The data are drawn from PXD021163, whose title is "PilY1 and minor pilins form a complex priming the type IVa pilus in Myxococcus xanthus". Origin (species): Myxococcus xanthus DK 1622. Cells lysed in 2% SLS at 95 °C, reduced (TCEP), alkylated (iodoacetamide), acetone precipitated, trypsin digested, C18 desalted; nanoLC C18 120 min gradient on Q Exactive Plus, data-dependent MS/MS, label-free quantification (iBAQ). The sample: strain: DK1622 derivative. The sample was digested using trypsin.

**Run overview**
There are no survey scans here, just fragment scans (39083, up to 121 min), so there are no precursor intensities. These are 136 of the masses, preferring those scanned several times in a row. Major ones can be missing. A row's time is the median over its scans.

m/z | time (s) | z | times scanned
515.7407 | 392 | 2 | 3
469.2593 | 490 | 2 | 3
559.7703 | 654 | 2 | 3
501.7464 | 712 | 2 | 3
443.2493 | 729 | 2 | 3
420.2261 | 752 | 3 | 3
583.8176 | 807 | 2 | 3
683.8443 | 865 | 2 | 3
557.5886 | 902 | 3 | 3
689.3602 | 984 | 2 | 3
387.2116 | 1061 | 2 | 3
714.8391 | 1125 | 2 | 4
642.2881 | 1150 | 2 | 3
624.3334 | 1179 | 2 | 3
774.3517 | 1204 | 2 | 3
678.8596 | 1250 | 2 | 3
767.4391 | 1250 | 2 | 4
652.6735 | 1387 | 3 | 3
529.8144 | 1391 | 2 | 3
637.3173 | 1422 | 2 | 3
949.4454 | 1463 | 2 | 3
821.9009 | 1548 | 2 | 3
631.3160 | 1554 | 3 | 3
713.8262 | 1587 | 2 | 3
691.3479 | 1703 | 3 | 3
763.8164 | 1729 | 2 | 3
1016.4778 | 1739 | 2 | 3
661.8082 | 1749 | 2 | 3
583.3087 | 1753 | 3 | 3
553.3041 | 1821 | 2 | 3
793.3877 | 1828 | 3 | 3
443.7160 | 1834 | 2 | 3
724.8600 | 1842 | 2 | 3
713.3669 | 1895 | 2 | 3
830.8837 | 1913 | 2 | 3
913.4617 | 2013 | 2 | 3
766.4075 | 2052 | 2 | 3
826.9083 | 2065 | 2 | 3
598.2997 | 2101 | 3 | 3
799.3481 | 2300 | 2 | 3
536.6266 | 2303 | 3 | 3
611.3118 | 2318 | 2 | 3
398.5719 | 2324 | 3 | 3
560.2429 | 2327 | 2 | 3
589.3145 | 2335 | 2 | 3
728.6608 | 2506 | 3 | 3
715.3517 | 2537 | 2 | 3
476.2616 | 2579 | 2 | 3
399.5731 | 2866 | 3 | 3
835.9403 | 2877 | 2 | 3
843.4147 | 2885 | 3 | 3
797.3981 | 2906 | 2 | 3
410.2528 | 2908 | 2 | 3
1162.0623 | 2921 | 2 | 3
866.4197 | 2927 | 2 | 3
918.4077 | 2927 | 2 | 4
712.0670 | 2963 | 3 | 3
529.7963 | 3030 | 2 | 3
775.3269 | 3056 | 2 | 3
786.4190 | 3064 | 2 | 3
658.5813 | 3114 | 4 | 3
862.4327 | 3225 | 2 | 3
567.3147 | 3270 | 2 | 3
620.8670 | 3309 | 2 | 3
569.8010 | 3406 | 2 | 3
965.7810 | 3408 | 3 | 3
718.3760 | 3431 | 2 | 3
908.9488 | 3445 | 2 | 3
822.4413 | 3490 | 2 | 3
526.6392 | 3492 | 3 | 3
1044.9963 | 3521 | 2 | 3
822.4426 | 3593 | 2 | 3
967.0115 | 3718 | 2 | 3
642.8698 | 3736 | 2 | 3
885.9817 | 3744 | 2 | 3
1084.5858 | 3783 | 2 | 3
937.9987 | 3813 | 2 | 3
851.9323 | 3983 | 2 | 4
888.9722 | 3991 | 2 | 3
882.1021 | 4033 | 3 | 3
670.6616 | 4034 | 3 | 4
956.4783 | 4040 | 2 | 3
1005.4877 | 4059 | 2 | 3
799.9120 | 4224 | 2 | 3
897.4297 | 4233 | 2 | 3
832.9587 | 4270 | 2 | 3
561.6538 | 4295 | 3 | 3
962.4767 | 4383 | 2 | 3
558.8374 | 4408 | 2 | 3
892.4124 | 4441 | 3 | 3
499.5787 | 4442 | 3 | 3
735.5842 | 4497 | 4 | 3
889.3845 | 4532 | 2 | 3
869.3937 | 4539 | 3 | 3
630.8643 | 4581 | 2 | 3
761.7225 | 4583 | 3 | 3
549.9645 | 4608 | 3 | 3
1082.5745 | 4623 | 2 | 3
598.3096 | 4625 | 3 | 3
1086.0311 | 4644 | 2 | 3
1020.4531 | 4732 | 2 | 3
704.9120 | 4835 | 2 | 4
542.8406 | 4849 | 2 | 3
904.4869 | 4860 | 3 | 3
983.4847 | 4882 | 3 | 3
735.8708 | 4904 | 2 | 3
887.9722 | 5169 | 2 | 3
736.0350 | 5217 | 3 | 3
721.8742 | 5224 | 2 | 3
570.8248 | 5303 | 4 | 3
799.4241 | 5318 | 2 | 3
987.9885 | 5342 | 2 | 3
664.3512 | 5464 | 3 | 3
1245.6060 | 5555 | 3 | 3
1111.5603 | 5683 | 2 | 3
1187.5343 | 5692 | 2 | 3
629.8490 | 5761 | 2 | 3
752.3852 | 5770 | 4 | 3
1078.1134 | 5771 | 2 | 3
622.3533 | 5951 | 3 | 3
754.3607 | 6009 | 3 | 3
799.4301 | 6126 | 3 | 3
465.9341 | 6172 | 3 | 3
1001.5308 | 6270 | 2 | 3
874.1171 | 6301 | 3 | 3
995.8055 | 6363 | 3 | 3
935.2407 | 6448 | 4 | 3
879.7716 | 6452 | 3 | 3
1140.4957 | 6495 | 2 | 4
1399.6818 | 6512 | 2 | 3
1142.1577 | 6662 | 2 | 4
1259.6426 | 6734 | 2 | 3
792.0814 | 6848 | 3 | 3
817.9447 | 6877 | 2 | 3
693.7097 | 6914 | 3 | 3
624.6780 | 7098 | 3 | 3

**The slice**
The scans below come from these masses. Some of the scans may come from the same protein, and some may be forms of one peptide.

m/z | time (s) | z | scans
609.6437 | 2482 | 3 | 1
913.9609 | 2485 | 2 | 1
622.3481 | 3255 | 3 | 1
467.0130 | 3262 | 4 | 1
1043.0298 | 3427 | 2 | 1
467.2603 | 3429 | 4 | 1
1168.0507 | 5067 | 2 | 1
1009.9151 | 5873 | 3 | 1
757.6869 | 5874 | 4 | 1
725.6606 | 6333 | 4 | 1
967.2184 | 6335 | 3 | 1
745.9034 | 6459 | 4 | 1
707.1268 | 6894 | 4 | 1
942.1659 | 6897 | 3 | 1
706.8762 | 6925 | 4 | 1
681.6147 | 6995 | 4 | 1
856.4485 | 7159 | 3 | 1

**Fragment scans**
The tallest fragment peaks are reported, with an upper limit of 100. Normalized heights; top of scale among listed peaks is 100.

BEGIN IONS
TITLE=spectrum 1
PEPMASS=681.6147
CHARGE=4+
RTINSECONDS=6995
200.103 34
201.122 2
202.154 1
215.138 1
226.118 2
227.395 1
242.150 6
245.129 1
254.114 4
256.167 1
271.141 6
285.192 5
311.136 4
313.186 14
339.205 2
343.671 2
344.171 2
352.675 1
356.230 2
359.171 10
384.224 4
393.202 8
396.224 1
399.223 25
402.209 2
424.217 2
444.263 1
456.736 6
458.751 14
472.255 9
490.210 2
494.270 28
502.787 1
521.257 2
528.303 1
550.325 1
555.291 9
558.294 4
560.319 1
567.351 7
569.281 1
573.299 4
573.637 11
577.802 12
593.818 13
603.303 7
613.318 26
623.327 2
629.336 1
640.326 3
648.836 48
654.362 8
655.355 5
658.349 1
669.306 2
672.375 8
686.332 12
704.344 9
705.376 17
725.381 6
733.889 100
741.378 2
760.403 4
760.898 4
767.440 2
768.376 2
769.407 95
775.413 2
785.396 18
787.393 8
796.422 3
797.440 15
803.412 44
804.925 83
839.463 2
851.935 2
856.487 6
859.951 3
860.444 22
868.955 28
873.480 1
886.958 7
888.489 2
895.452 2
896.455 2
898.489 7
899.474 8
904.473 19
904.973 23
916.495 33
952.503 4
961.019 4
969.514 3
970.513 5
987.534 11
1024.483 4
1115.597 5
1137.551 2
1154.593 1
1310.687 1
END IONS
Fragment matches:
m/z 567.35: y4
m/z 797.44: y6 +TE
m/z 399.22: y6 2+
m/z 456.74: y7 2+ +D
m/z 521.26: y8 2+ +E
m/z 1154.59: y9 +L
m/z 577.80: y9 2+
m/z 613.32: y10 2+ +A
m/z 648.84: y11 2+ +A
m/z 705.38: y12 2+ +L
m/z 733.89: y13 2+ +G
m/z 769.41: y14 2+ +A
m/z 804.93: y15 2+ +A
m/z 868.96: y16 2+ +Q
m/z 904.47: y17 2+ +A
m/z 961.02: y18 2+ +L
m/z 490.21: b4
m/z 704.34: b6 +LT
m/z 803.41: b7 +V
m/z 916.50: b8 +L
m/z 987.53: b9 +A
m/z 1115.60: b10 +Q
m/z 550.33: y4-NH3
m/z 1024.48: y8-NH3
m/z 569.28: y9-NH3 2+
m/z 640.33: y11-NH3 2+
m/z 725.38: y13-NH3 2+
m/z 760.40: y14-H2O 2+
m/z 760.90: y14-NH3 2+
m/z 859.95: y16-H2O 2+
m/z 860.44: y16-NH3 2+
m/z 952.50: y18-NH3 2+
m/z 686.33: b6-H2O
m/z 785.40: b7-H2O
m/z 898.49: b8-H2O
m/z 899.47: b8-NH3
m/z 969.51: b9-H2O
m/z 970.51: b9-NH3
m/z 775.41: a7
m/z 200.10: internal AQ
m/z 201.12: internal TV
m/z 215.14: internal LT
m/z 242.15: internal AGL
m/z 245.13: internal PF
m/z 256.17: internal LAA
m/z 271.14: internal AQA
m/z 313.19: internal LAQ
m/z 359.17: internal PFN
m/z 384.22: internal LAQA
m/z 472.26: internal PFNL
m/z 573.30: internal PFNLT
m/z 672.38: internal PFNLTV
m/z 904.97: y17 2+ 13C
Best candidate: MPFNLTVLAQAAGLAALEDTEHVRR (confidence 70%); alternatively PMFNLTVLAQAAGLAALEDTEHVRR (confidence 25%)

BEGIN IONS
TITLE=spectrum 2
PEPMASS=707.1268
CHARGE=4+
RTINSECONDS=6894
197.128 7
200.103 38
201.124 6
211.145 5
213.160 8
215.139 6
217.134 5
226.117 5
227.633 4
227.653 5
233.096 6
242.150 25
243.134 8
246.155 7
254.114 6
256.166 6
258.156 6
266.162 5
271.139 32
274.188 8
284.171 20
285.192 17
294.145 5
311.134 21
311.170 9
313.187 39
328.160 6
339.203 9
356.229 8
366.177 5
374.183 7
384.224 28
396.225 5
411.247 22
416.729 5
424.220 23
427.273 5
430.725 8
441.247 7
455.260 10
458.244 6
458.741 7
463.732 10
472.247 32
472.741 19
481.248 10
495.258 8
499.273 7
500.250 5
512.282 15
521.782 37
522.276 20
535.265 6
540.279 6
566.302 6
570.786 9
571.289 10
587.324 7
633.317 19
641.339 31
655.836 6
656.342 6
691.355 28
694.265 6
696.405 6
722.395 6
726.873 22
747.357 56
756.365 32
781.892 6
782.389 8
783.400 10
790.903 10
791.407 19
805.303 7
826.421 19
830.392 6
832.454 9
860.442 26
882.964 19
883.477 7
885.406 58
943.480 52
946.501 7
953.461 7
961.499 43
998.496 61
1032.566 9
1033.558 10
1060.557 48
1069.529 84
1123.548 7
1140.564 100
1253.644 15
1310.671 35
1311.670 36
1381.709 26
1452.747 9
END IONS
Fragment matches:
m/z 274.19: y2 +VR
m/z 411.25: y3 +H
m/z 641.34: y5 +TE
m/z 756.37: y6 +D
m/z 885.41: y7 +E
m/z 998.50: y8 +L
m/z 1069.53: y9 +A
m/z 535.27: y9 2+
m/z 1140.56: y10 +A
m/z 570.79: y10 2+
m/z 1253.64: y11 +L
m/z 1310.67: y12 +G
m/z 655.84: y12 2+
m/z 1381.71: y13 +A
m/z 691.36: y13 2+
m/z 1452.75: y14 +A
m/z 726.87: y14 2+
m/z 790.90: y15 2+ +Q
m/z 826.42: y16 2+ +A
m/z 882.96: y17 2+ +L
m/z 258.16: b2 +TR
m/z 633.32: b5 +MPF
m/z 747.36: b6 +N
m/z 374.18: b6 2+
m/z 860.44: b7 +L
m/z 430.73: b7 2+
m/z 961.50: b8 +T
m/z 481.25: b8 2+
m/z 1060.56: b9 +V
m/z 587.32: b10 2+ +L
m/z 722.40: b13 2+ +AQA
m/z 522.28: y4-H2O
m/z 1123.55: y10-NH3
m/z 781.89: y15-H2O 2+
m/z 782.39: y15-NH3 2+
m/z 943.48: b8-H2O
m/z 472.25: b8-H2O 2+
m/z 472.74: b8-NH3 2+
m/z 521.78: b9-H2O 2+
m/z 832.45: a7
m/z 1032.57: a9
m/z 197.13: internal LT-H2O
m/z 200.10: internal AQ
m/z 201.12: internal TV
m/z 213.16: internal VL
m/z 215.14: internal LT
m/z 242.15: internal AGL
m/z 243.13: internal LE
m/z 256.17: internal LAA
m/z 271.14: internal AQA
m/z 313.19: internal LAQ
m/z 328.16: internal QAAG
m/z 366.18: internal EHV
m/z 384.22: internal LAQA
m/z 571.29: y10 2+ 13C
m/z 656.34: y12 2+ 13C
m/z 791.41: y15 2+ 13C
m/z 1311.67: y12 13C
Best candidate: TRMPFNLTVLAQAAGLAALEDTEHVR via the M+1 peak (confidence 99%)

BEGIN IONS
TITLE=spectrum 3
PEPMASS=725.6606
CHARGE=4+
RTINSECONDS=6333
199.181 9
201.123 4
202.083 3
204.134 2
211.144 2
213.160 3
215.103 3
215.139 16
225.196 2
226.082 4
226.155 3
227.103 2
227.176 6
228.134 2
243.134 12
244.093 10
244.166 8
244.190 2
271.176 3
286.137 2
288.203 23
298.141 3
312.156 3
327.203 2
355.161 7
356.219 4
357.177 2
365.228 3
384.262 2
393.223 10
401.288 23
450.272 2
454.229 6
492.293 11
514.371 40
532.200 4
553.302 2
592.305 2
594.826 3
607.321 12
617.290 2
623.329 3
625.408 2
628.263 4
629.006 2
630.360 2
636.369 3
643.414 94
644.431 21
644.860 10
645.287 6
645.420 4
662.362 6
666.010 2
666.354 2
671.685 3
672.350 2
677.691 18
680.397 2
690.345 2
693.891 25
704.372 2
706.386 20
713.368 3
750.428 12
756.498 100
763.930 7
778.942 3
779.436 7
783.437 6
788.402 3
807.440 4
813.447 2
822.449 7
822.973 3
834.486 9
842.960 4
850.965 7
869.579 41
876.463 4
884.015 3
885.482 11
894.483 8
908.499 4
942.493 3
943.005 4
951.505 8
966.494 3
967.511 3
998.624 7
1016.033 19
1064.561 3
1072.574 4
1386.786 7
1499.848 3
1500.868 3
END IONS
Fragment matches:
m/z 288.20: y2 +IR
m/z 401.29: y3 +L
m/z 514.37: y4 +L
m/z 643.41: y5 +E
m/z 756.50: y6 +I
m/z 869.58: y7 +L
m/z 998.62: y8 +E
m/z 393.22: b4
m/z 492.29: b5 +V
m/z 607.32: b6 +D
m/z 706.39: b7 +V
m/z 834.49: b8 +K
m/z 594.83: b11 2+ +PEQ
m/z 1386.79: b13 +VV
m/z 693.89: b13 2+
m/z 1499.85: b14 +L
m/z 750.43: b14 2+
m/z 778.94: b15 2+ +G
m/z 822.45: b16 2+ +S
m/z 850.97: b17 2+ +G
m/z 894.48: b18 2+ +S
m/z 951.51: b19 2+ +N
m/z 1016.03: b20 2+ +E
m/z 677.69: b20 3+
m/z 1072.57: b21 2+ +L
m/z 271.18: y2-NH3
m/z 384.26: y3-NH3
m/z 625.41: y5-H2O
m/z 813.45: b16-H2O 2+
m/z 885.48: b18-H2O 2+
m/z 942.49: b19-H2O 2+
m/z 943.01: b19-NH3 2+
m/z 365.23: a4
m/z 199.18: internal LI-CO
m/z 202.08: internal SN
m/z 213.16: internal VL
m/z 215.10: internal VD
m/z 215.14: internal EL-CO
m/z 226.08: internal NE-H2O
m/z 226.16: internal KP
m/z 227.10: internal PE
m/z 227.18: internal LI
m/z 228.13: internal QV
m/z 243.13: internal EL
m/z 244.09: internal NE
m/z 327.20: internal QVV
m/z 355.16: internal PEQ
m/z 356.22: internal ELI
m/z 357.18: internal EQV
m/z 454.23: internal PEQV
m/z 553.30: internal PEQVV
Best candidate: LAAHVDVKPEQVVLGSGSNELIELLIR (confidence 99%)

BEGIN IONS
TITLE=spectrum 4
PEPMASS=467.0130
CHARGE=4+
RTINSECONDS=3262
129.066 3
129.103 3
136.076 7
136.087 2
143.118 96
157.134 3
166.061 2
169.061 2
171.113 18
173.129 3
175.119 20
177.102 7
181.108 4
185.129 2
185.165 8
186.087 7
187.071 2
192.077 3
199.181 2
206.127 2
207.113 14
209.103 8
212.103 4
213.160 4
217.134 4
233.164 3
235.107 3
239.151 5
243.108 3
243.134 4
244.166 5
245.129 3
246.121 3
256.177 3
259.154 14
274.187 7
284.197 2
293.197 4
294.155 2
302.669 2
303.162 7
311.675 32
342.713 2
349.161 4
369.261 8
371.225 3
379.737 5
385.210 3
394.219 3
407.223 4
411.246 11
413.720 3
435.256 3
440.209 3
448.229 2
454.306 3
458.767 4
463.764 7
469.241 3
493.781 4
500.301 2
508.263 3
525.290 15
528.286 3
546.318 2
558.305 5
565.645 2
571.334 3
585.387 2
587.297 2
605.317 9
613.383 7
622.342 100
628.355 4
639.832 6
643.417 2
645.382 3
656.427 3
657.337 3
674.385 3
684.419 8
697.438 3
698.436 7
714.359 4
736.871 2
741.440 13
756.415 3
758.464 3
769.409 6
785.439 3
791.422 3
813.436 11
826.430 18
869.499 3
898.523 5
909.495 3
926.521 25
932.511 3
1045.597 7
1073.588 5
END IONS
Fragment matches:
m/z 175.12: y1 +R
m/z 274.19: y2 +V
m/z 411.25: y3 +H
m/z 206.13: y3 2+
m/z 525.29: y4 +N
m/z 622.34: y5 +P
m/z 311.68: y5 2+
m/z 769.41: y6 +F
m/z 385.21: y6 2+
m/z 826.43: y7 +G
m/z 413.72: y7 2+
m/z 791.42: y14 2+
m/z 565.65: y15 3+ +I
m/z 171.11: b2 +GI
m/z 284.20: b3 +I
m/z 256.18: y2-H2O
m/z 394.22: y3-NH3
m/z 508.26: y4-NH3
m/z 605.32: y5-NH3
m/z 303.16: y5-NH3 2+
m/z 143.12: a2
m/z 129.07: internal AG
m/z 185.17: internal IV-CO
m/z 186.09: internal GQ
m/z 212.10: internal PN
m/z 213.16: internal IV
m/z 217.13: internal PF-CO
m/z 243.11: internal GQG
m/z 245.13: internal PF
m/z 349.16: internal PNH
m/z 369.26: internal IVR
m/z 448.23: internal PNHV
m/z 500.30: internal VRPF
Best candidate: GIIVRPFAGQGFPNHVR (confidence 99%)

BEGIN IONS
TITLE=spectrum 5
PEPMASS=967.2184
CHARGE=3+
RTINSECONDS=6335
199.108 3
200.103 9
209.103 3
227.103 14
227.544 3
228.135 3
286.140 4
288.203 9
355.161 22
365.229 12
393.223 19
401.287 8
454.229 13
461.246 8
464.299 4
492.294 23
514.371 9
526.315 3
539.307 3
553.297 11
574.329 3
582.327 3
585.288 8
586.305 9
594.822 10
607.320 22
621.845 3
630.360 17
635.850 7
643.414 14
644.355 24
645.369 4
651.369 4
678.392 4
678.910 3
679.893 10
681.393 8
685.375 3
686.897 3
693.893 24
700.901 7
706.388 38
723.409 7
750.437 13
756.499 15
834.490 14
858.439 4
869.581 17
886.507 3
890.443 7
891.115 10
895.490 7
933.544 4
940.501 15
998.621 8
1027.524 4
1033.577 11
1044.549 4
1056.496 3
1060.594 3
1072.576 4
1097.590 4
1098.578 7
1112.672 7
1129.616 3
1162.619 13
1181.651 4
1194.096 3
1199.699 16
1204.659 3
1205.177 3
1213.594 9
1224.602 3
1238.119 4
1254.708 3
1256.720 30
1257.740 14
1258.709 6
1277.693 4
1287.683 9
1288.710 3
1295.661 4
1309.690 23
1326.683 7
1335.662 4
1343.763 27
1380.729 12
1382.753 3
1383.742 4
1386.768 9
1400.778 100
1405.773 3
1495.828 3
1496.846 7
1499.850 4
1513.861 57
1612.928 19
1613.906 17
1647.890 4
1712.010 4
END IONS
Same neutral mass as scan 3, in a different charge state and at about the same time. Recurring here: scan 3's b21 2+, y2, y3, y4, y5, y6, y7 and y8.
Fragment matches:
m/z 288.20: y2 +IR
m/z 401.29: y3 +L
m/z 514.37: y4 +L
m/z 643.41: y5 +E
m/z 756.50: y6 +I
m/z 869.58: y7 +L
m/z 998.62: y8 +E
m/z 1112.67: y9 +N
m/z 1199.70: y10 +S
m/z 1256.72: y11 +G
m/z 1343.76: y12 +S
m/z 1400.78: y13 +G
m/z 700.90: y13 2+
m/z 1513.86: y14 +L
m/z 1612.93: y15 +V
m/z 1712.01: y16 +V
m/z 1033.58: y19 2+ +PEQ
m/z 1204.66: y22 2+ +DVK
m/z 393.22: b4
m/z 492.29: b5 +V
m/z 607.32: b6 +D
m/z 706.39: b7 +V
m/z 834.49: b8 +K
m/z 1060.59: b10 +PE
m/z 594.82: b11 2+ +Q
m/z 644.36: b12 2+ +V
m/z 1386.77: b13 +V
m/z 693.89: b13 2+
m/z 1499.85: b14 +L
m/z 750.44: b14 2+
m/z 1072.58: b21 2+
m/z 1382.75: y13-H2O
m/z 1383.74: y13-NH3
m/z 1495.83: y14-H2O
m/z 1496.85: y14-NH3
m/z 586.31: b11-NH3 2+
m/z 635.85: b12-NH3 2+
m/z 685.38: b13-NH3 2+
m/z 365.23: a4
m/z 464.30: a5
m/z 678.39: a7
m/z 199.11: internal PE-CO
m/z 209.10: internal AH
m/z 227.10: internal PE
m/z 228.14: internal QV
m/z 355.16: internal PEQ
m/z 454.23: internal PEQV
m/z 553.30: internal PEQVV
Best candidate: LAAHVDVKPEQVVLGSGSNELIELLIR (confidence 99%)

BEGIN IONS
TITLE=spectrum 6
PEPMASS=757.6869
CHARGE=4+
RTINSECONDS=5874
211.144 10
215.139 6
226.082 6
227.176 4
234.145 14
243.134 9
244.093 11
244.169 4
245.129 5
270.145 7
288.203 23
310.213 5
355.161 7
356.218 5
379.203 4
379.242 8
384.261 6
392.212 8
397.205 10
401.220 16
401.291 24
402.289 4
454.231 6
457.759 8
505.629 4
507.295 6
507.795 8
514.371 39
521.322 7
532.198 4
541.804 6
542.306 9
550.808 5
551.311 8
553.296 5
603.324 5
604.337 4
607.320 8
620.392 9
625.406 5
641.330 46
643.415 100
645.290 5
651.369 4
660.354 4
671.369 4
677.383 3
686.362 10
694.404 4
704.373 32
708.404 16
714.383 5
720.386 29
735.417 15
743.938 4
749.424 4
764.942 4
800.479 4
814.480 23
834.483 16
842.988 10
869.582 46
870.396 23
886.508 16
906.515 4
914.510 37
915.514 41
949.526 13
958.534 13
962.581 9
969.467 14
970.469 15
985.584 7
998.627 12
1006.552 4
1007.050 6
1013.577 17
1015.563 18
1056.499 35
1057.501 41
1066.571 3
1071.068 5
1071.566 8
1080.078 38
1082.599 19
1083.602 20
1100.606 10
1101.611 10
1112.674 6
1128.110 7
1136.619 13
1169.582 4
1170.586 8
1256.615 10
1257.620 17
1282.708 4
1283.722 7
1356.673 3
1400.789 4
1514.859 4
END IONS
Relative to scan 5, this peptide measures about 128.09 Da heavier. Recurring here: that scan's y2, y3, y4, y5, y7, y8, y9 and y13. Moved by the same mass, divided by the ion's charge: scan 5's b5 to 620.39 (b6 here), b6 to 735.42 (b7 here), b7 to 834.48 (b8 here), b8 to 962.58 (b9 here), b12 2+ to 708.40 (b13 2+ here).
Fragment matches:
m/z 288.20: y2 +IR
m/z 401.29: y3 +L
m/z 514.37: y4 +L
m/z 643.42: y5 +E
m/z 869.58: y7 +LI
m/z 998.63: y8 +E
m/z 1112.67: y9 +N
m/z 1400.79: y13
m/z 384.26: b4
m/z 521.32: b5 +H
m/z 620.39: b6 +V
m/z 735.42: b7 +D
m/z 834.48: b8 +V
m/z 962.58: b9 +K
m/z 708.40: b13 2+
m/z 1514.86: b14 +V
m/z 505.63: b14 3+
m/z 814.48: b15 2+ +L
m/z 842.99: b16 2+ +G
m/z 886.51: b17 2+ +S
m/z 958.53: b19 2+ +GS
m/z 1015.56: b20 2+ +N
m/z 1080.08: b21 2+ +E
m/z 720.39: b21 3+
m/z 1136.62: b22 2+ +L
m/z 625.41: y5-H2O
m/z 749.42: b14-NH3 2+
m/z 906.52: b18-NH3 2+
m/z 949.53: b19-H2O 2+
m/z 1006.55: b20-H2O 2+
m/z 1007.05: b20-NH3 2+
m/z 1071.07: b21-H2O 2+
m/z 1071.57: b21-NH3 2+
m/z 1128.11: b22-NH3 2+
m/z 215.14: internal EL-CO
m/z 226.08: internal NE-H2O
m/z 227.18: internal LI
m/z 243.13: internal EL
m/z 244.09: internal NE
m/z 355.16: internal PEQ
m/z 356.22: internal ELI
m/z 454.23: internal PEQV
m/z 553.30: internal PEQVV
Best candidate: KLAAHVDVKPEQVVLGSGSNELIELLIR (confidence 99%)
Likely co-fragmented peptide: GRFELTPLVSLSVNDPFYSK, 3+, precursor 757.07. Ions: y2 234.15, b5 603.32, y5 641.33, b6 704.37, y7 870.40, b8 914.51, y8 969.47, b9 1013.58, y9 1056.50, b10 1100.61, y10 1169.58, y11 1256.62

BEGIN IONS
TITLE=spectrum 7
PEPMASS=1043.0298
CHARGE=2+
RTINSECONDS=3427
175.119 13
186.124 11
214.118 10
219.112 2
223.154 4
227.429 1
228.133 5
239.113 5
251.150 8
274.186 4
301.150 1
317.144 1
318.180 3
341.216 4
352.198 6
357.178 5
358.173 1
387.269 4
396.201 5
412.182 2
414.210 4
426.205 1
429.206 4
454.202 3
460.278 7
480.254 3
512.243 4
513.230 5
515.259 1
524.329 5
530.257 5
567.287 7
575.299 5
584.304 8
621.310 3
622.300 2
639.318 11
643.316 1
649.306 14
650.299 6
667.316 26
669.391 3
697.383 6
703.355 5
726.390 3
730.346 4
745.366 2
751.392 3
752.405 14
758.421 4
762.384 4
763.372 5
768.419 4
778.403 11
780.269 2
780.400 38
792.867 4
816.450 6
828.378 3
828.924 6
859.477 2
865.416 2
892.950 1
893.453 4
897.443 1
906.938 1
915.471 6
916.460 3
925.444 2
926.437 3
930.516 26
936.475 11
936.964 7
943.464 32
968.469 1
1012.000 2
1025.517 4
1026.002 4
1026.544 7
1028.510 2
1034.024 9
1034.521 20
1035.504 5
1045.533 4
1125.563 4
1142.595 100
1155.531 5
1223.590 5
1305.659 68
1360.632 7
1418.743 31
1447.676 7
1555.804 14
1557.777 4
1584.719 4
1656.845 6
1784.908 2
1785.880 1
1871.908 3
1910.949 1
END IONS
Fragment matches:
m/z 175.12: y1 +R
m/z 274.19: y2 +V
m/z 387.27: y3 +L
m/z 524.33: y4 +H
m/z 758.42: y6 +SF
m/z 859.48: y7 +T
m/z 930.52: y8 +A
m/z 1045.53: y9 +D
m/z 1142.60: y10 +P
m/z 1305.66: y11 +Y
m/z 1418.74: y12 +L
m/z 1555.80: y13 +H
m/z 778.40: y13 2+
m/z 1656.85: y14 +T
m/z 828.92: y14 2+
m/z 1784.91: y16 +GA
m/z 892.95: y16 2+
m/z 936.48: y17 2+ +S
m/z 214.12: b2 +NV
m/z 301.15: b3 +S
m/z 358.17: b4 +G
m/z 429.21: b5 +A
m/z 530.26: b6 +T
m/z 667.32: b7 +H
m/z 780.40: b8 +L
m/z 943.46: b9 +Y
m/z 1155.53: b11 +PD
m/z 1910.95: b18
m/z 1028.51: y9-NH3
m/z 1125.56: y10-NH3
m/z 412.18: b5-NH3
m/z 512.24: b6-H2O
m/z 513.23: b6-NH3
m/z 649.31: b7-H2O
m/z 650.30: b7-NH3
m/z 762.38: b8-H2O
m/z 763.37: b8-NH3
m/z 925.44: b9-H2O
m/z 926.44: b9-NH3
m/z 897.44: b17-H2O 2+
m/z 186.12: a2
m/z 639.32: a7
m/z 752.41: a8
m/z 915.47: a9
m/z 1034.02: p-H2O 2+
m/z 1034.52: p-NH3 2+
m/z 223.15: internal HL-CO
m/z 239.11: internal TH
m/z 251.15: internal HL
m/z 317.14: internal SGAT
m/z 352.20: internal THL
m/z 414.21: internal HLY
m/z 515.26: internal THLY
Best candidate: NVSGATHLYPDATSFHLVR (confidence 99%)

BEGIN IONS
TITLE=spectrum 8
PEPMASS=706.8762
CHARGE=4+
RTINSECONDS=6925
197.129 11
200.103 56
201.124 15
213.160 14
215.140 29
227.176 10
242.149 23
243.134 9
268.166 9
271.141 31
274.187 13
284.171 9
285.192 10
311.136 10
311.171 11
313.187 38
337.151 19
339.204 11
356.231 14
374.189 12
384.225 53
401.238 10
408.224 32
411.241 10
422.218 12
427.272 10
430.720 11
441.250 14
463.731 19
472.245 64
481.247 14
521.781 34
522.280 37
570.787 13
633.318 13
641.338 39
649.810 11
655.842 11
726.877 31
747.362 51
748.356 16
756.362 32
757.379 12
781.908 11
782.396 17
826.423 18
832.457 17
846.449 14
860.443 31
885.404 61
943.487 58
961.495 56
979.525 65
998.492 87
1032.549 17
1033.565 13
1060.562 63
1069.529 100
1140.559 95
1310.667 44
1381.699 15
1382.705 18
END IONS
Fragment matches:
m/z 274.19: y2 +VR
m/z 411.24: y3 +H
m/z 641.34: y5 +TE
m/z 756.36: y6 +D
m/z 885.40: y7 +E
m/z 998.49: y8 +L
m/z 1069.53: y9 +A
m/z 1140.56: y10 +A
m/z 570.79: y10 2+
m/z 1310.67: y12 +GL
m/z 655.84: y12 2+
m/z 1381.70: y13 +A
m/z 726.88: y14 2+ +A
m/z 826.42: y16 2+ +AQ
m/z 633.32: b5
m/z 747.36: b6 +N
m/z 374.19: b6 2+
m/z 860.44: b7 +L
m/z 430.72: b7 2+
m/z 961.50: b8 +T
m/z 481.25: b8 2+
m/z 1060.56: b9 +V
m/z 522.28: y4-H2O
m/z 781.91: y15-H2O 2+
m/z 782.40: y15-NH3 2+
m/z 422.22: b7-NH3 2+
m/z 943.49: b8-H2O
m/z 472.25: b8-H2O 2+
m/z 521.78: b9-H2O 2+
m/z 197.13: internal LT-H2O
m/z 200.10: internal AQ
m/z 201.12: internal TV
m/z 213.16: internal VL
m/z 215.14: internal LT
m/z 242.15: internal AGL
m/z 243.13: internal LE
m/z 271.14: internal AQA
m/z 313.19: internal LAQ
m/z 384.23: internal LAQA
m/z 1382.71: y13 13C
Best candidate: TRMPFNLTVLAQAAGLAALEDTEHVR (confidence 99%)

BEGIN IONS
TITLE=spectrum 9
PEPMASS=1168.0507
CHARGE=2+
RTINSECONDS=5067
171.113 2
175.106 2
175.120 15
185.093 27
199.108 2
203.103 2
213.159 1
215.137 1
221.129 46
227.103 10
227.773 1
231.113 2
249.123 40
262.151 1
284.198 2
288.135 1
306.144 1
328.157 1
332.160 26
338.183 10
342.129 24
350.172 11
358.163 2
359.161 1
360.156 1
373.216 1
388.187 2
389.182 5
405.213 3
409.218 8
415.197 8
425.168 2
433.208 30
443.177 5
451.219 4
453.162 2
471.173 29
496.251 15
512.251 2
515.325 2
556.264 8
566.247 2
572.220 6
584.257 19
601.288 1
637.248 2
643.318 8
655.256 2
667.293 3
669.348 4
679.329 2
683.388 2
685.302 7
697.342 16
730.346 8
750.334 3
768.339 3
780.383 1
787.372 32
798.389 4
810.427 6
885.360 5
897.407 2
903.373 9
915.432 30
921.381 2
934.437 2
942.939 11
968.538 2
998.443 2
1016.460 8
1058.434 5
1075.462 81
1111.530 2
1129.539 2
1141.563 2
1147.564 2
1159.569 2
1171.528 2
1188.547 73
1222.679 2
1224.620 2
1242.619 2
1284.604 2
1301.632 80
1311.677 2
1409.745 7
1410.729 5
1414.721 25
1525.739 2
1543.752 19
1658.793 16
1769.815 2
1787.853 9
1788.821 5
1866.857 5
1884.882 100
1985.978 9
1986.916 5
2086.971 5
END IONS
Fragment matches:
m/z 175.12: y1 +R
m/z 338.18: y2 +Y
m/z 409.22: y3 +A
m/z 496.25: y4 +S
m/z 643.32: y5 +F
m/z 730.35: y6 +S
m/z 787.37: y7 +G
m/z 915.43: y8 +Q
m/z 1075.46: y9 +C(+57.02)
m/z 1188.55: y10 +L
m/z 1301.63: y11 +L
m/z 1414.72: y12 +I
m/z 1543.75: y13 +E
m/z 1658.79: y14 +D
m/z 1787.85: y15 +E
m/z 1884.88: y16 +P
m/z 942.94: y16 2+
m/z 2086.97: y18 +TT
m/z 249.12: b2 +TF
m/z 350.17: b3 +T
m/z 451.22: b4 +T
m/z 921.38: b8
m/z 1147.56: b10 +IL
m/z 897.41: y8-H2O
m/z 1058.43: y9-NH3
m/z 1171.53: y10-NH3
m/z 1284.60: y11-NH3
m/z 1525.74: y13-H2O
m/z 1769.82: y15-H2O
m/z 1866.86: y16-H2O
m/z 934.44: y16-NH3 2+
m/z 231.11: b2-H2O
m/z 332.16: b3-H2O
m/z 433.21: b4-H2O
m/z 903.37: b8-H2O
m/z 1016.46: b9-H2O
m/z 1129.54: b10-H2O
m/z 1242.62: b11-H2O
m/z 221.13: a2
m/z 171.11: internal TP-CO
m/z 175.11: internal TT-CO
m/z 185.09: internal TT-H2O
m/z 199.11: internal TP
m/z 203.10: internal TT
m/z 227.10: internal PE
m/z 288.14: internal FSA-H2O
m/z 306.14: internal FSA
m/z 342.13: internal PED
m/z 358.16: internal DEI
m/z 443.18: internal TPED
m/z 471.17: internal PEDE
m/z 584.26: internal PEDEI
m/z 697.34: internal PEDEIL
Best candidate: TFTTPEDEILLC(+57.02)QGSFSAYR (confidence 99%)

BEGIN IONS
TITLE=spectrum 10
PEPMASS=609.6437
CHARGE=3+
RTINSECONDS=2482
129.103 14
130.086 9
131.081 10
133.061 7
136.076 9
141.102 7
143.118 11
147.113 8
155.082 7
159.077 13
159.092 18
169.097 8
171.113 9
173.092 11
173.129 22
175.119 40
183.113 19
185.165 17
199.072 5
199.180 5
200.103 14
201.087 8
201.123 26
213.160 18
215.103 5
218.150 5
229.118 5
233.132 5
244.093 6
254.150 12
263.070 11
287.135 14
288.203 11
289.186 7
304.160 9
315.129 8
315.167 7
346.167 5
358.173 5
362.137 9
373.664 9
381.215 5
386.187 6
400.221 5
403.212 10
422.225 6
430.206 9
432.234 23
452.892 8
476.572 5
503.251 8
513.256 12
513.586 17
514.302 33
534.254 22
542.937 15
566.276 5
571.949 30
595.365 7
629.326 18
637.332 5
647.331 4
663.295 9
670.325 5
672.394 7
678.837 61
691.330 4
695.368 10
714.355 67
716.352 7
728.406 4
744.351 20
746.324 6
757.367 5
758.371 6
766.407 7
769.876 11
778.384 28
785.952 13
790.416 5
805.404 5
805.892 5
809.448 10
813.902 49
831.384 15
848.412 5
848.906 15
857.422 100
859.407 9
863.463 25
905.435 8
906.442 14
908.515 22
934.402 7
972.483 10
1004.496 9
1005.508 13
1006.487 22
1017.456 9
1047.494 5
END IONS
Fragment matches:
m/z 175.12: y1 +R
m/z 403.21: y3 +PM
m/z 534.25: y4 +M
m/z 663.30: y5 +E
m/z 1006.49: y8 +PFV
m/z 678.84: y11 2+ +HGR
m/z 714.36: y12 2+ +A
m/z 778.38: y13 2+ +Q
m/z 813.90: y14 2+ +A
m/z 542.94: y14 3+
m/z 857.42: y15 2+ +S
m/z 571.95: y15 3+
m/z 201.12: b2 +IS
m/z 400.22: b4 +AQ
m/z 386.19: y3-NH3
m/z 744.35: y6-H2O
m/z 670.33: y11-NH3 2+
m/z 769.88: y13-NH3 2+
m/z 848.41: y15-H2O 2+
m/z 848.91: y15-NH3 2+
m/z 183.11: b2-H2O
m/z 254.15: b3-H2O
m/z 173.13: a2
m/z 131.08: internal SA-CO
m/z 159.08: internal SA
m/z 200.10: internal AQ
m/z 229.12: internal VE
m/z 287.14: internal SAQ
m/z 358.17: internal SAQA
m/z 422.23: internal AHGR
Best candidate: ISAQAHGRPFVEMPMR (confidence 99%)

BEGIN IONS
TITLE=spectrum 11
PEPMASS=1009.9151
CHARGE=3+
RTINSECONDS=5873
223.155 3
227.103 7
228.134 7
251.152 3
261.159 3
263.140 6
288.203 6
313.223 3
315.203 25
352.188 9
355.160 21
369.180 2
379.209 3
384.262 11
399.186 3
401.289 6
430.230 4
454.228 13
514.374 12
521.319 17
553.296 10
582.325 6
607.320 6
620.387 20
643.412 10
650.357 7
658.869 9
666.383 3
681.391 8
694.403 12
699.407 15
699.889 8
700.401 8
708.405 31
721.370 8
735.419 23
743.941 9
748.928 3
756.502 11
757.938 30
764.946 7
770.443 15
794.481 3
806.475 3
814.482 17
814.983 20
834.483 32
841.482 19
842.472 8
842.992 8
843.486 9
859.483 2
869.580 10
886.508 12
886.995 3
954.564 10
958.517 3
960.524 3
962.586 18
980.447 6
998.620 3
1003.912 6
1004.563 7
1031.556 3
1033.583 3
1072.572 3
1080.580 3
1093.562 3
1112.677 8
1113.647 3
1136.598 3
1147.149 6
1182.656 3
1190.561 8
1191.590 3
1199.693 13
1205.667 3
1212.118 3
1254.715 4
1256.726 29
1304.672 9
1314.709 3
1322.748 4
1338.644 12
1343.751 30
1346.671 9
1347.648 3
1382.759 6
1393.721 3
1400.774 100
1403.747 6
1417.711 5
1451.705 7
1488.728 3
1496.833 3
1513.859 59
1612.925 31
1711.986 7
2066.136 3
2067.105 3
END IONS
Same neutral mass as scan 6, in a different charge state and at about the same time. The peaks in common include scan 6's y2, y3, y4, y5, y7, y8, y9 and y13.
Fragment matches:
m/z 288.20: y2 +IR
m/z 401.29: y3 +L
m/z 514.37: y4 +L
m/z 643.41: y5 +E
m/z 756.50: y6 +I
m/z 869.58: y7 +L
m/z 998.62: y8 +E
m/z 1112.68: y9 +N
m/z 1199.69: y10 +S
m/z 1256.73: y11 +G
m/z 1343.75: y12 +S
m/z 1400.77: y13 +G
m/z 1513.86: y14 +L
m/z 1612.93: y15 +V
m/z 1711.99: y16 +V
m/z 2066.14: y19 +PEQ
m/z 1033.58: y19 2+
m/z 1147.15: y21 2+ +VK
m/z 1322.75: y24 2+ +HVD
m/z 313.22: b3 +KLA
m/z 384.26: b4 +A
m/z 521.32: b5 +H
m/z 261.16: b5 2+
m/z 620.39: b6 +V
m/z 735.42: b7 +D
m/z 834.48: b8 +V
m/z 962.59: b9 +K
m/z 658.87: b12 2+ +PEQ
m/z 708.41: b13 2+ +V
m/z 757.94: b14 2+ +V
m/z 814.48: b15 2+ +L
m/z 842.99: b16 2+ +G
m/z 886.51: b17 2+ +S
m/z 958.52: b19 2+ +GS
m/z 1136.60: b22 2+ +NEL
m/z 1182.66: y10-NH3
m/z 1382.76: y13-H2O
m/z 650.36: b12-NH3 2+
m/z 699.41: b13-H2O 2+
m/z 699.89: b13-NH3 2+
m/z 1496.83: b14-H2O
m/z 748.93: b14-H2O 2+
m/z 1003.91: p-H2O 3+
m/z 227.10: internal PE
m/z 228.13: internal QV
m/z 355.16: internal PEQ
m/z 379.21: internal AAHV
m/z 454.23: internal PEQV
m/z 553.30: internal PEQVV
m/z 666.38: internal PEQVVL
m/z 814.98: b15 2+ 13C
m/z 843.49: b16 2+ 13C
Best candidate: KLAAHVDVKPEQVVLGSGSNELIELLIR (confidence 99%)
Likely co-fragmented peptide: VKESSGPFGFNAATGTYEDLLAAGVIDPAK, 3+, precursor 1009.18. Ions: y3 315.20, y4 430.23, y8 770.44, y9 841.48, y10 954.56

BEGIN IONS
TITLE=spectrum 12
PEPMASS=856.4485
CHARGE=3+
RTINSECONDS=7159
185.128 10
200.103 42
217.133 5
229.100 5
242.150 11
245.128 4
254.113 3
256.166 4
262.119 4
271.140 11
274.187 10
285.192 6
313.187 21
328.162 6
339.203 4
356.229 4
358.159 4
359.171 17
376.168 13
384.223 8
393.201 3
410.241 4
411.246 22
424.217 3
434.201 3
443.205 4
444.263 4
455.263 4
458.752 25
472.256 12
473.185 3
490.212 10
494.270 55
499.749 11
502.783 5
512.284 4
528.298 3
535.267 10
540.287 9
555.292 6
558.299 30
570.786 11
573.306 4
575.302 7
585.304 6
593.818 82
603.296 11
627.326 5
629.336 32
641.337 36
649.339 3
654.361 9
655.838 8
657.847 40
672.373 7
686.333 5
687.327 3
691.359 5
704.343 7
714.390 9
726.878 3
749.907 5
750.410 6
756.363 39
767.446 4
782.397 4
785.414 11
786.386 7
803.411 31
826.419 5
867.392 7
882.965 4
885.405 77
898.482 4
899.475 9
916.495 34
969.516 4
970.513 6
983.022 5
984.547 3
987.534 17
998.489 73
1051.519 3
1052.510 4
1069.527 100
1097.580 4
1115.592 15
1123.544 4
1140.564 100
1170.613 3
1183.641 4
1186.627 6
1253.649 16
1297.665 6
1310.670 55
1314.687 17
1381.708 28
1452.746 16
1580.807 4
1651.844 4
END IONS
Fragment matches:
m/z 274.19: y2 +VR
m/z 411.25: y3 +H
m/z 540.29: y4 +E
m/z 641.34: y5 +T
m/z 756.36: y6 +D
m/z 885.41: y7 +E
m/z 443.21: y7 2+
m/z 998.49: y8 +L
m/z 499.75: y8 2+
m/z 1069.53: y9 +A
m/z 535.27: y9 2+
m/z 1140.56: y10 +A
m/z 570.79: y10 2+
m/z 1253.65: y11 +L
m/z 627.33: y11 2+
m/z 1310.67: y12 +G
m/z 655.84: y12 2+
m/z 1381.71: y13 +A
m/z 691.36: y13 2+
m/z 1452.75: y14 +A
m/z 726.88: y14 2+
m/z 1580.81: y15 +Q
m/z 1651.84: y16 +A
m/z 826.42: y16 2+
m/z 882.97: y17 2+ +L
m/z 983.02: y19 2+ +TV
m/z 229.10: b2 +PM
m/z 376.17: b3 +F
m/z 490.21: b4 +N
m/z 603.30: b5 +L
m/z 704.34: b6 +T
m/z 803.41: b7 +V
m/z 916.50: b8 +L
m/z 987.53: b9 +A
m/z 1115.59: b10 +Q
m/z 1186.63: b11 +A
m/z 1314.69: b13 +AG
m/z 867.39: y7-H2O
m/z 434.20: y7-H2O 2+
m/z 1051.52: y9-H2O
m/z 1052.51: y9-NH3
m/z 1123.54: y10-NH3
m/z 782.40: y15-NH3 2+
m/z 358.16: b3-H2O
m/z 473.19: b4-NH3
m/z 686.33: b6-H2O
m/z 786.39: b7-NH3
m/z 898.48: b8-H2O
m/z 899.48: b8-NH3
m/z 969.52: b9-H2O
m/z 970.51: b9-NH3
m/z 1097.58: b10-H2O
m/z 1297.67: b13-NH3
m/z 575.30: a5
m/z 185.13: internal LA
m/z 200.10: internal AQ
m/z 242.15: internal AGL
m/z 256.17: internal LAA
m/z 262.12: internal FN
m/z 271.14: internal AQA
m/z 313.19: internal LAQ
m/z 328.16: internal QAAG
m/z 384.22: internal LAQA
Best candidate: PMFNLTVLAQAAGLAALEDTEHVR (confidence 60%); alternatively MPFNLTVLAQAAGLAALEDTEHVR (confidence 15%); alternatively other (confidence 25%)

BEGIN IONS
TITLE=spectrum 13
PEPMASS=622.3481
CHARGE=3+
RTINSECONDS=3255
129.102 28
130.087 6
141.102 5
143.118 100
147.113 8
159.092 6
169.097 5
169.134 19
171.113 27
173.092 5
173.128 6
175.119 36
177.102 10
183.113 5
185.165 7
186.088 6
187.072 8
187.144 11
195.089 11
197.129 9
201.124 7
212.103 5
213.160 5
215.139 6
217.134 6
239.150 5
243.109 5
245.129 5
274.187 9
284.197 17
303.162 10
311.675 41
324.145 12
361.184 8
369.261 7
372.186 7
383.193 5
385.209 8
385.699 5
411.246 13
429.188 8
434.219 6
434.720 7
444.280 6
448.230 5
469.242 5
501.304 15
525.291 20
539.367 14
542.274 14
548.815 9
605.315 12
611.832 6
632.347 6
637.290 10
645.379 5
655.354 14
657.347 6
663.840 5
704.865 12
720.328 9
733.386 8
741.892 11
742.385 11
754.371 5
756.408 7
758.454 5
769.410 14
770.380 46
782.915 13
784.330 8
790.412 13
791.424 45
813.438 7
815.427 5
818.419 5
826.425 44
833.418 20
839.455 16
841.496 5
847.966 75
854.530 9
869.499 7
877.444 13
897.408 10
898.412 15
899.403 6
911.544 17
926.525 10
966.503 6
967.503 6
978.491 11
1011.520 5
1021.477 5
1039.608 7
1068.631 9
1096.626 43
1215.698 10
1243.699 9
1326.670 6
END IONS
Same neutral mass as scan 4, at another charge and at about the same time. The peaks in common include that scan's y2, y3, y4, y5 2+, y6, y6 2+, y7 and y14 2+.
Fragment matches:
m/z 175.12: y1 +R
m/z 274.19: y2 +V
m/z 411.25: y3 +H
m/z 525.29: y4 +N
m/z 311.68: y5 2+ +P
m/z 769.41: y6 +F
m/z 385.21: y6 2+
m/z 826.43: y7 +G
m/z 1011.52: y9 +GQ
m/z 1326.67: y12 +PFA
m/z 663.84: y12 2+
m/z 741.89: y13 2+ +R
m/z 791.42: y14 2+ +V
m/z 847.97: y15 2+ +I
m/z 171.11: b2 +GI
m/z 284.20: b3 +I
m/z 539.37: b5 +VR
m/z 854.53: b8 +PFA
m/z 911.54: b9 +G
m/z 1039.61: b10 +Q
m/z 1096.63: b11 +G
m/z 548.82: b11 2+
m/z 1243.70: b12 +F
m/z 605.32: y5-NH3
m/z 303.16: y5-NH3 2+
m/z 782.92: y14-NH3 2+
m/z 839.46: y15-NH3 2+
m/z 143.12: a2
m/z 1068.63: a11
m/z 1215.70: a12
m/z 185.17: internal IV-CO
m/z 186.09: internal GQ
m/z 212.10: internal PN
m/z 213.16: internal IV
m/z 217.13: internal PF-CO
m/z 243.11: internal GQG
m/z 245.13: internal PF
m/z 369.26: internal IVR
m/z 448.23: internal PNHV
Best candidate: GIIVRPFAGQGFPNHVR (confidence 99%)

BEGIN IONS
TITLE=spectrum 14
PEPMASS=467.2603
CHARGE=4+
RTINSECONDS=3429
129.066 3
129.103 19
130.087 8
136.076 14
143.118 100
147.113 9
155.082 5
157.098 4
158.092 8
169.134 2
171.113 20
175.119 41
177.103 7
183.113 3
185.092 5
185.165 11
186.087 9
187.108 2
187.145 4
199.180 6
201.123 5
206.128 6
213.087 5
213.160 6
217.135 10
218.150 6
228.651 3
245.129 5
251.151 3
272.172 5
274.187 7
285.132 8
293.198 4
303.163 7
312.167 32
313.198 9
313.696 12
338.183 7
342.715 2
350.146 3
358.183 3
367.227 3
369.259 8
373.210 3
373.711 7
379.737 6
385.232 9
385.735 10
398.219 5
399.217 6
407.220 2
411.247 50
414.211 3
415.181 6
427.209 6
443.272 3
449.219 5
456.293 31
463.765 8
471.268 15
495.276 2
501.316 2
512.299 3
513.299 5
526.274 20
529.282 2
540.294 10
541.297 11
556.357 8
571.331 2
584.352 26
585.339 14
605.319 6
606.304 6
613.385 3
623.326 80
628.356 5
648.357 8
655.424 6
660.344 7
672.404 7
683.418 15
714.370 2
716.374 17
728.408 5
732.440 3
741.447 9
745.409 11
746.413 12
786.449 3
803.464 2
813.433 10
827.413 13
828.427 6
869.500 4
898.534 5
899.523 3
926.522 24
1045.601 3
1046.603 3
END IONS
Relative to scan 4, this peptide measures about 0.99 Da heavier. Shared peaks include scan 4's b2, y1, y2, y3 and y3 2+. Shifted by that mass, divided by the ion's charge: that scan's y4 to 526.27, y5 to 623.33, y5 2+ to 312.17, y7 to 827.41, y7 2+ to 414.21.
Fragment matches:
m/z 175.12: y1 +R
m/z 274.19: y2 +V
m/z 411.25: y3 +H
m/z 206.13: y3 2+
m/z 526.27: y4 +N(+0.98)
m/z 623.33: y5 +P
m/z 312.17: y5 2+
m/z 827.41: y7 +GF
m/z 414.21: y7 2+
m/z 171.11: b2 +GI
m/z 158.09: y1-NH3
m/z 606.30: y5-NH3
m/z 143.12: a2
m/z 350.15: internal PN(+0.98)H
m/z 369.26: internal IVR
Best candidate: GIIVRPFAGQGFPN(+0.98)HVR (confidence 90%)

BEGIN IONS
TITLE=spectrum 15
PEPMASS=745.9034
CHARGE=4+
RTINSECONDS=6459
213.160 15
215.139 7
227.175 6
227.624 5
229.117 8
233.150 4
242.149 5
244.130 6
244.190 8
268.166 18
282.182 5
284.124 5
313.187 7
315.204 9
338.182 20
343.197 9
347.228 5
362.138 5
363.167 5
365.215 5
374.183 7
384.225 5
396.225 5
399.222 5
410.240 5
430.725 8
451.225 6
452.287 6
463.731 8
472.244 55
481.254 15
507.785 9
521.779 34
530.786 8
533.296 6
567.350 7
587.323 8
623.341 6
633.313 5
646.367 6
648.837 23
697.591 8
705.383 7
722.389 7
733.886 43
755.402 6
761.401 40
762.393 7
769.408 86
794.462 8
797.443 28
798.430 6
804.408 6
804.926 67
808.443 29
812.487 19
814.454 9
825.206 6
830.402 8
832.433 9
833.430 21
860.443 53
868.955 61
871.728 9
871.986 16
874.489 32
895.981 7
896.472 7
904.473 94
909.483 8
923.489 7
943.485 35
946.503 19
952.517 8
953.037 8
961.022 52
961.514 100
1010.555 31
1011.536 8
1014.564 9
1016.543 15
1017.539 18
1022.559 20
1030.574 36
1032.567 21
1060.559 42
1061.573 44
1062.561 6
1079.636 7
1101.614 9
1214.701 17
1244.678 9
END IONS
Compared with scan 8, this peptide measures about 156.11 Da heavier. Shared peaks include scan 8's b5, b6 2+, b7, b7 2+, b8 2+ and b9. Shifted by that mass, divided by the ion's charge: that scan's y3 to 567.35 (y4 here), y5 to 797.44 (y6 here), y10 2+ to 648.84 (y11 2+ here), y12 2+ to 733.89 (y13 2+ here), y14 2+ to 804.93 (y15 2+ here).
Fragment matches:
m/z 567.35: y4
m/z 797.44: y6 +TE
m/z 399.22: y6 2+
m/z 648.84: y11 2+
m/z 705.38: y12 2+ +L
m/z 733.89: y13 2+ +G
m/z 769.41: y14 2+ +A
m/z 804.93: y15 2+ +A
m/z 868.96: y16 2+ +Q
m/z 904.47: y17 2+ +A
m/z 961.02: y18 2+ +L
m/z 1010.56: y19 2+ +V
m/z 633.31: b5
m/z 374.18: b6 2+ +N
m/z 860.44: b7 +L
m/z 430.73: b7 2+
m/z 481.25: b8 2+ +T
m/z 1060.56: b9 +V
m/z 530.79: b9 2+
m/z 587.32: b10 2+ +L
m/z 1244.68: b11 +A
m/z 722.39: b13 2+ +QA
m/z 943.49: b8-H2O
m/z 472.24: b8-H2O 2+
m/z 521.78: b9-H2O 2+
m/z 1032.57: a9
m/z 213.16: internal VL
m/z 215.14: internal LT
m/z 242.15: internal AGL
m/z 313.19: internal LAQ
m/z 384.23: internal LAQA
Best candidate: TRMPFNLTVLAQAAGLAALEDTEHVRR (confidence 99%)
Likely co-fragmented peptide: SVGVVANQPAVLAGVLDIDASIK, 3+, precursor 746.09. Ions: b3 244.13, b4 343.20, y3 347.23, y5 533.30, b8 755.40, y7 761.40, y8 874.49, b10 923.49, b11 1022.56, y10 1030.57, y11 1101.61, y12 1214.70

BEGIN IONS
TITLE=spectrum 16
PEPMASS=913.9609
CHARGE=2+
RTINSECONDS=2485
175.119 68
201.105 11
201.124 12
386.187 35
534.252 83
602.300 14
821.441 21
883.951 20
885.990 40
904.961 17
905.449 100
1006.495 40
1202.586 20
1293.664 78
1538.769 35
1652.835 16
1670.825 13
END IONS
Same neutral mass as scan 10, in a different charge state and at about the same time. Shared peaks include that scan's b2, y1, y4 and y8.
Fragment matches:
m/z 175.12: y1 +R
m/z 534.25: y4 +MPM
m/z 1006.50: y8
m/z 201.12: b2 +IS
m/z 821.44: b8
m/z 1293.66: b12
m/z 1652.84: b15 +MPM
m/z 386.19: y3-NH3
m/z 1202.59: y10-NH3
m/z 904.96: p-H2O 2+
m/z 905.45: p-NH3 2+
Best candidate: ISAQAHGRPFVEMPMR (confidence 90%)

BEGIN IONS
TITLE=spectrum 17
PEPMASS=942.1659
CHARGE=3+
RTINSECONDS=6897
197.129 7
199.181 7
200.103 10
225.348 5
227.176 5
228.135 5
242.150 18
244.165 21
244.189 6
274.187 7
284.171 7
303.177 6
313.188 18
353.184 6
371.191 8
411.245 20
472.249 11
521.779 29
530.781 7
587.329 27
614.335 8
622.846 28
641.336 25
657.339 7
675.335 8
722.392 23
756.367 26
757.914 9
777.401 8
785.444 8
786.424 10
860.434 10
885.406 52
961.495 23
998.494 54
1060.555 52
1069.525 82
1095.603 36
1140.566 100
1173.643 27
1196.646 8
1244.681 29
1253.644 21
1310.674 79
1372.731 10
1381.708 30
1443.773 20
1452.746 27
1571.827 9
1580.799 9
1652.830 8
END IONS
The same neutral mass as scan 8, in a different charge state and at about the same time. The peaks in common include that scan's y5, y6, y7, y8, y9, y10, y12 and y13.
Fragment matches:
m/z 274.19: y2 +VR
m/z 411.25: y3 +H
m/z 641.34: y5 +TE
m/z 756.37: y6 +D
m/z 885.41: y7 +E
m/z 998.49: y8 +L
m/z 1069.53: y9 +A
m/z 1140.57: y10 +A
m/z 1253.64: y11 +L
m/z 1310.67: y12 +G
m/z 1381.71: y13 +A
m/z 1452.75: y14 +A
m/z 1580.80: y15 +Q
m/z 860.43: b7
m/z 961.50: b8 +T
m/z 1060.56: b9 +V
m/z 530.78: b9 2+
m/z 1173.64: b10 +L
m/z 587.33: b10 2+
m/z 1244.68: b11 +A
m/z 622.85: b11 2+
m/z 1372.73: b12 +Q
m/z 1443.77: b13 +A
m/z 722.39: b13 2+
m/z 757.91: b14 2+ +A
m/z 1571.83: b15 +G
m/z 786.42: b15 2+
m/z 371.19: b3-H2O
m/z 472.25: b8-H2O 2+
m/z 521.78: b9-H2O 2+
m/z 614.34: b11-NH3 2+
m/z 200.10: internal AQ
m/z 228.14: internal NL
m/z 242.15: internal AGL
m/z 313.19: internal LAQ
Best candidate: TRMPFNLTVLAQAAGLAALEDTEHVR (confidence 99%)

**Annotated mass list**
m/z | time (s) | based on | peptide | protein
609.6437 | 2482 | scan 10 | ISAQAHGRPFVEMPMR | hisC
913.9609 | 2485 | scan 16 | ISAQAHGRPFVEMPMR | hisC
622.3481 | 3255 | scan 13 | GIIVRPFAGQGFPNHVR | hisC
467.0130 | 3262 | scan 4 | GIIVRPFAGQGFPNHVR | hisC
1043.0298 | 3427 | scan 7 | NVSGATHLYPDATSFHLVR | hisC
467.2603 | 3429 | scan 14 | GIIVRPFAGQGFPN(+0.98)HVR | hisC
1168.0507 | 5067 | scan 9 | TFTTPEDEILLC(+57.02)QGSFSAYR | hisC
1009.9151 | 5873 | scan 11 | KLAAHVDVKPEQVVLGSGSNELIELLIR | hisC
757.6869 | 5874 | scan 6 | KLAAHVDVKPEQVVLGSGSNELIELLIR | hisC
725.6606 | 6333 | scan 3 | LAAHVDVKPEQVVLGSGSNELIELLIR | hisC
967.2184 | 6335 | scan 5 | LAAHVDVKPEQVVLGSGSNELIELLIR | hisC
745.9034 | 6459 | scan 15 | TRMPFNLTVLAQAAGLAALEDTEHVRR | hisC
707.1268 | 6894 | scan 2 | TRMPFNLTVLAQAAGLAALEDTEHVR via the M+1 peak | hisC
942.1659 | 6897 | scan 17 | TRMPFNLTVLAQAAGLAALEDTEHVR | hisC
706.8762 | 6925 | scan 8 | TRMPFNLTVLAQAAGLAALEDTEHVR | hisC
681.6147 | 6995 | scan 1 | MPFNLTVLAQAAGLAALEDTEHVRR (uncertain) | hisC, if the peptide is right
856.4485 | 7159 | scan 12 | PMFNLTVLAQAAGLAALEDTEHVR (uncertain) | -

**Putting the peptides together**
- Scans 2, 3, 4, 5, 6, 7, 8, 9, 10, 11, 13, 14, 15, 16 and 17: 8 peptides of Histidinol-phosphate aminotransferase (hisC, Q1D556). These scans cover residues 55-137, 250-276 and 326-342 of its 363 residues. Scan 1 may belong here too.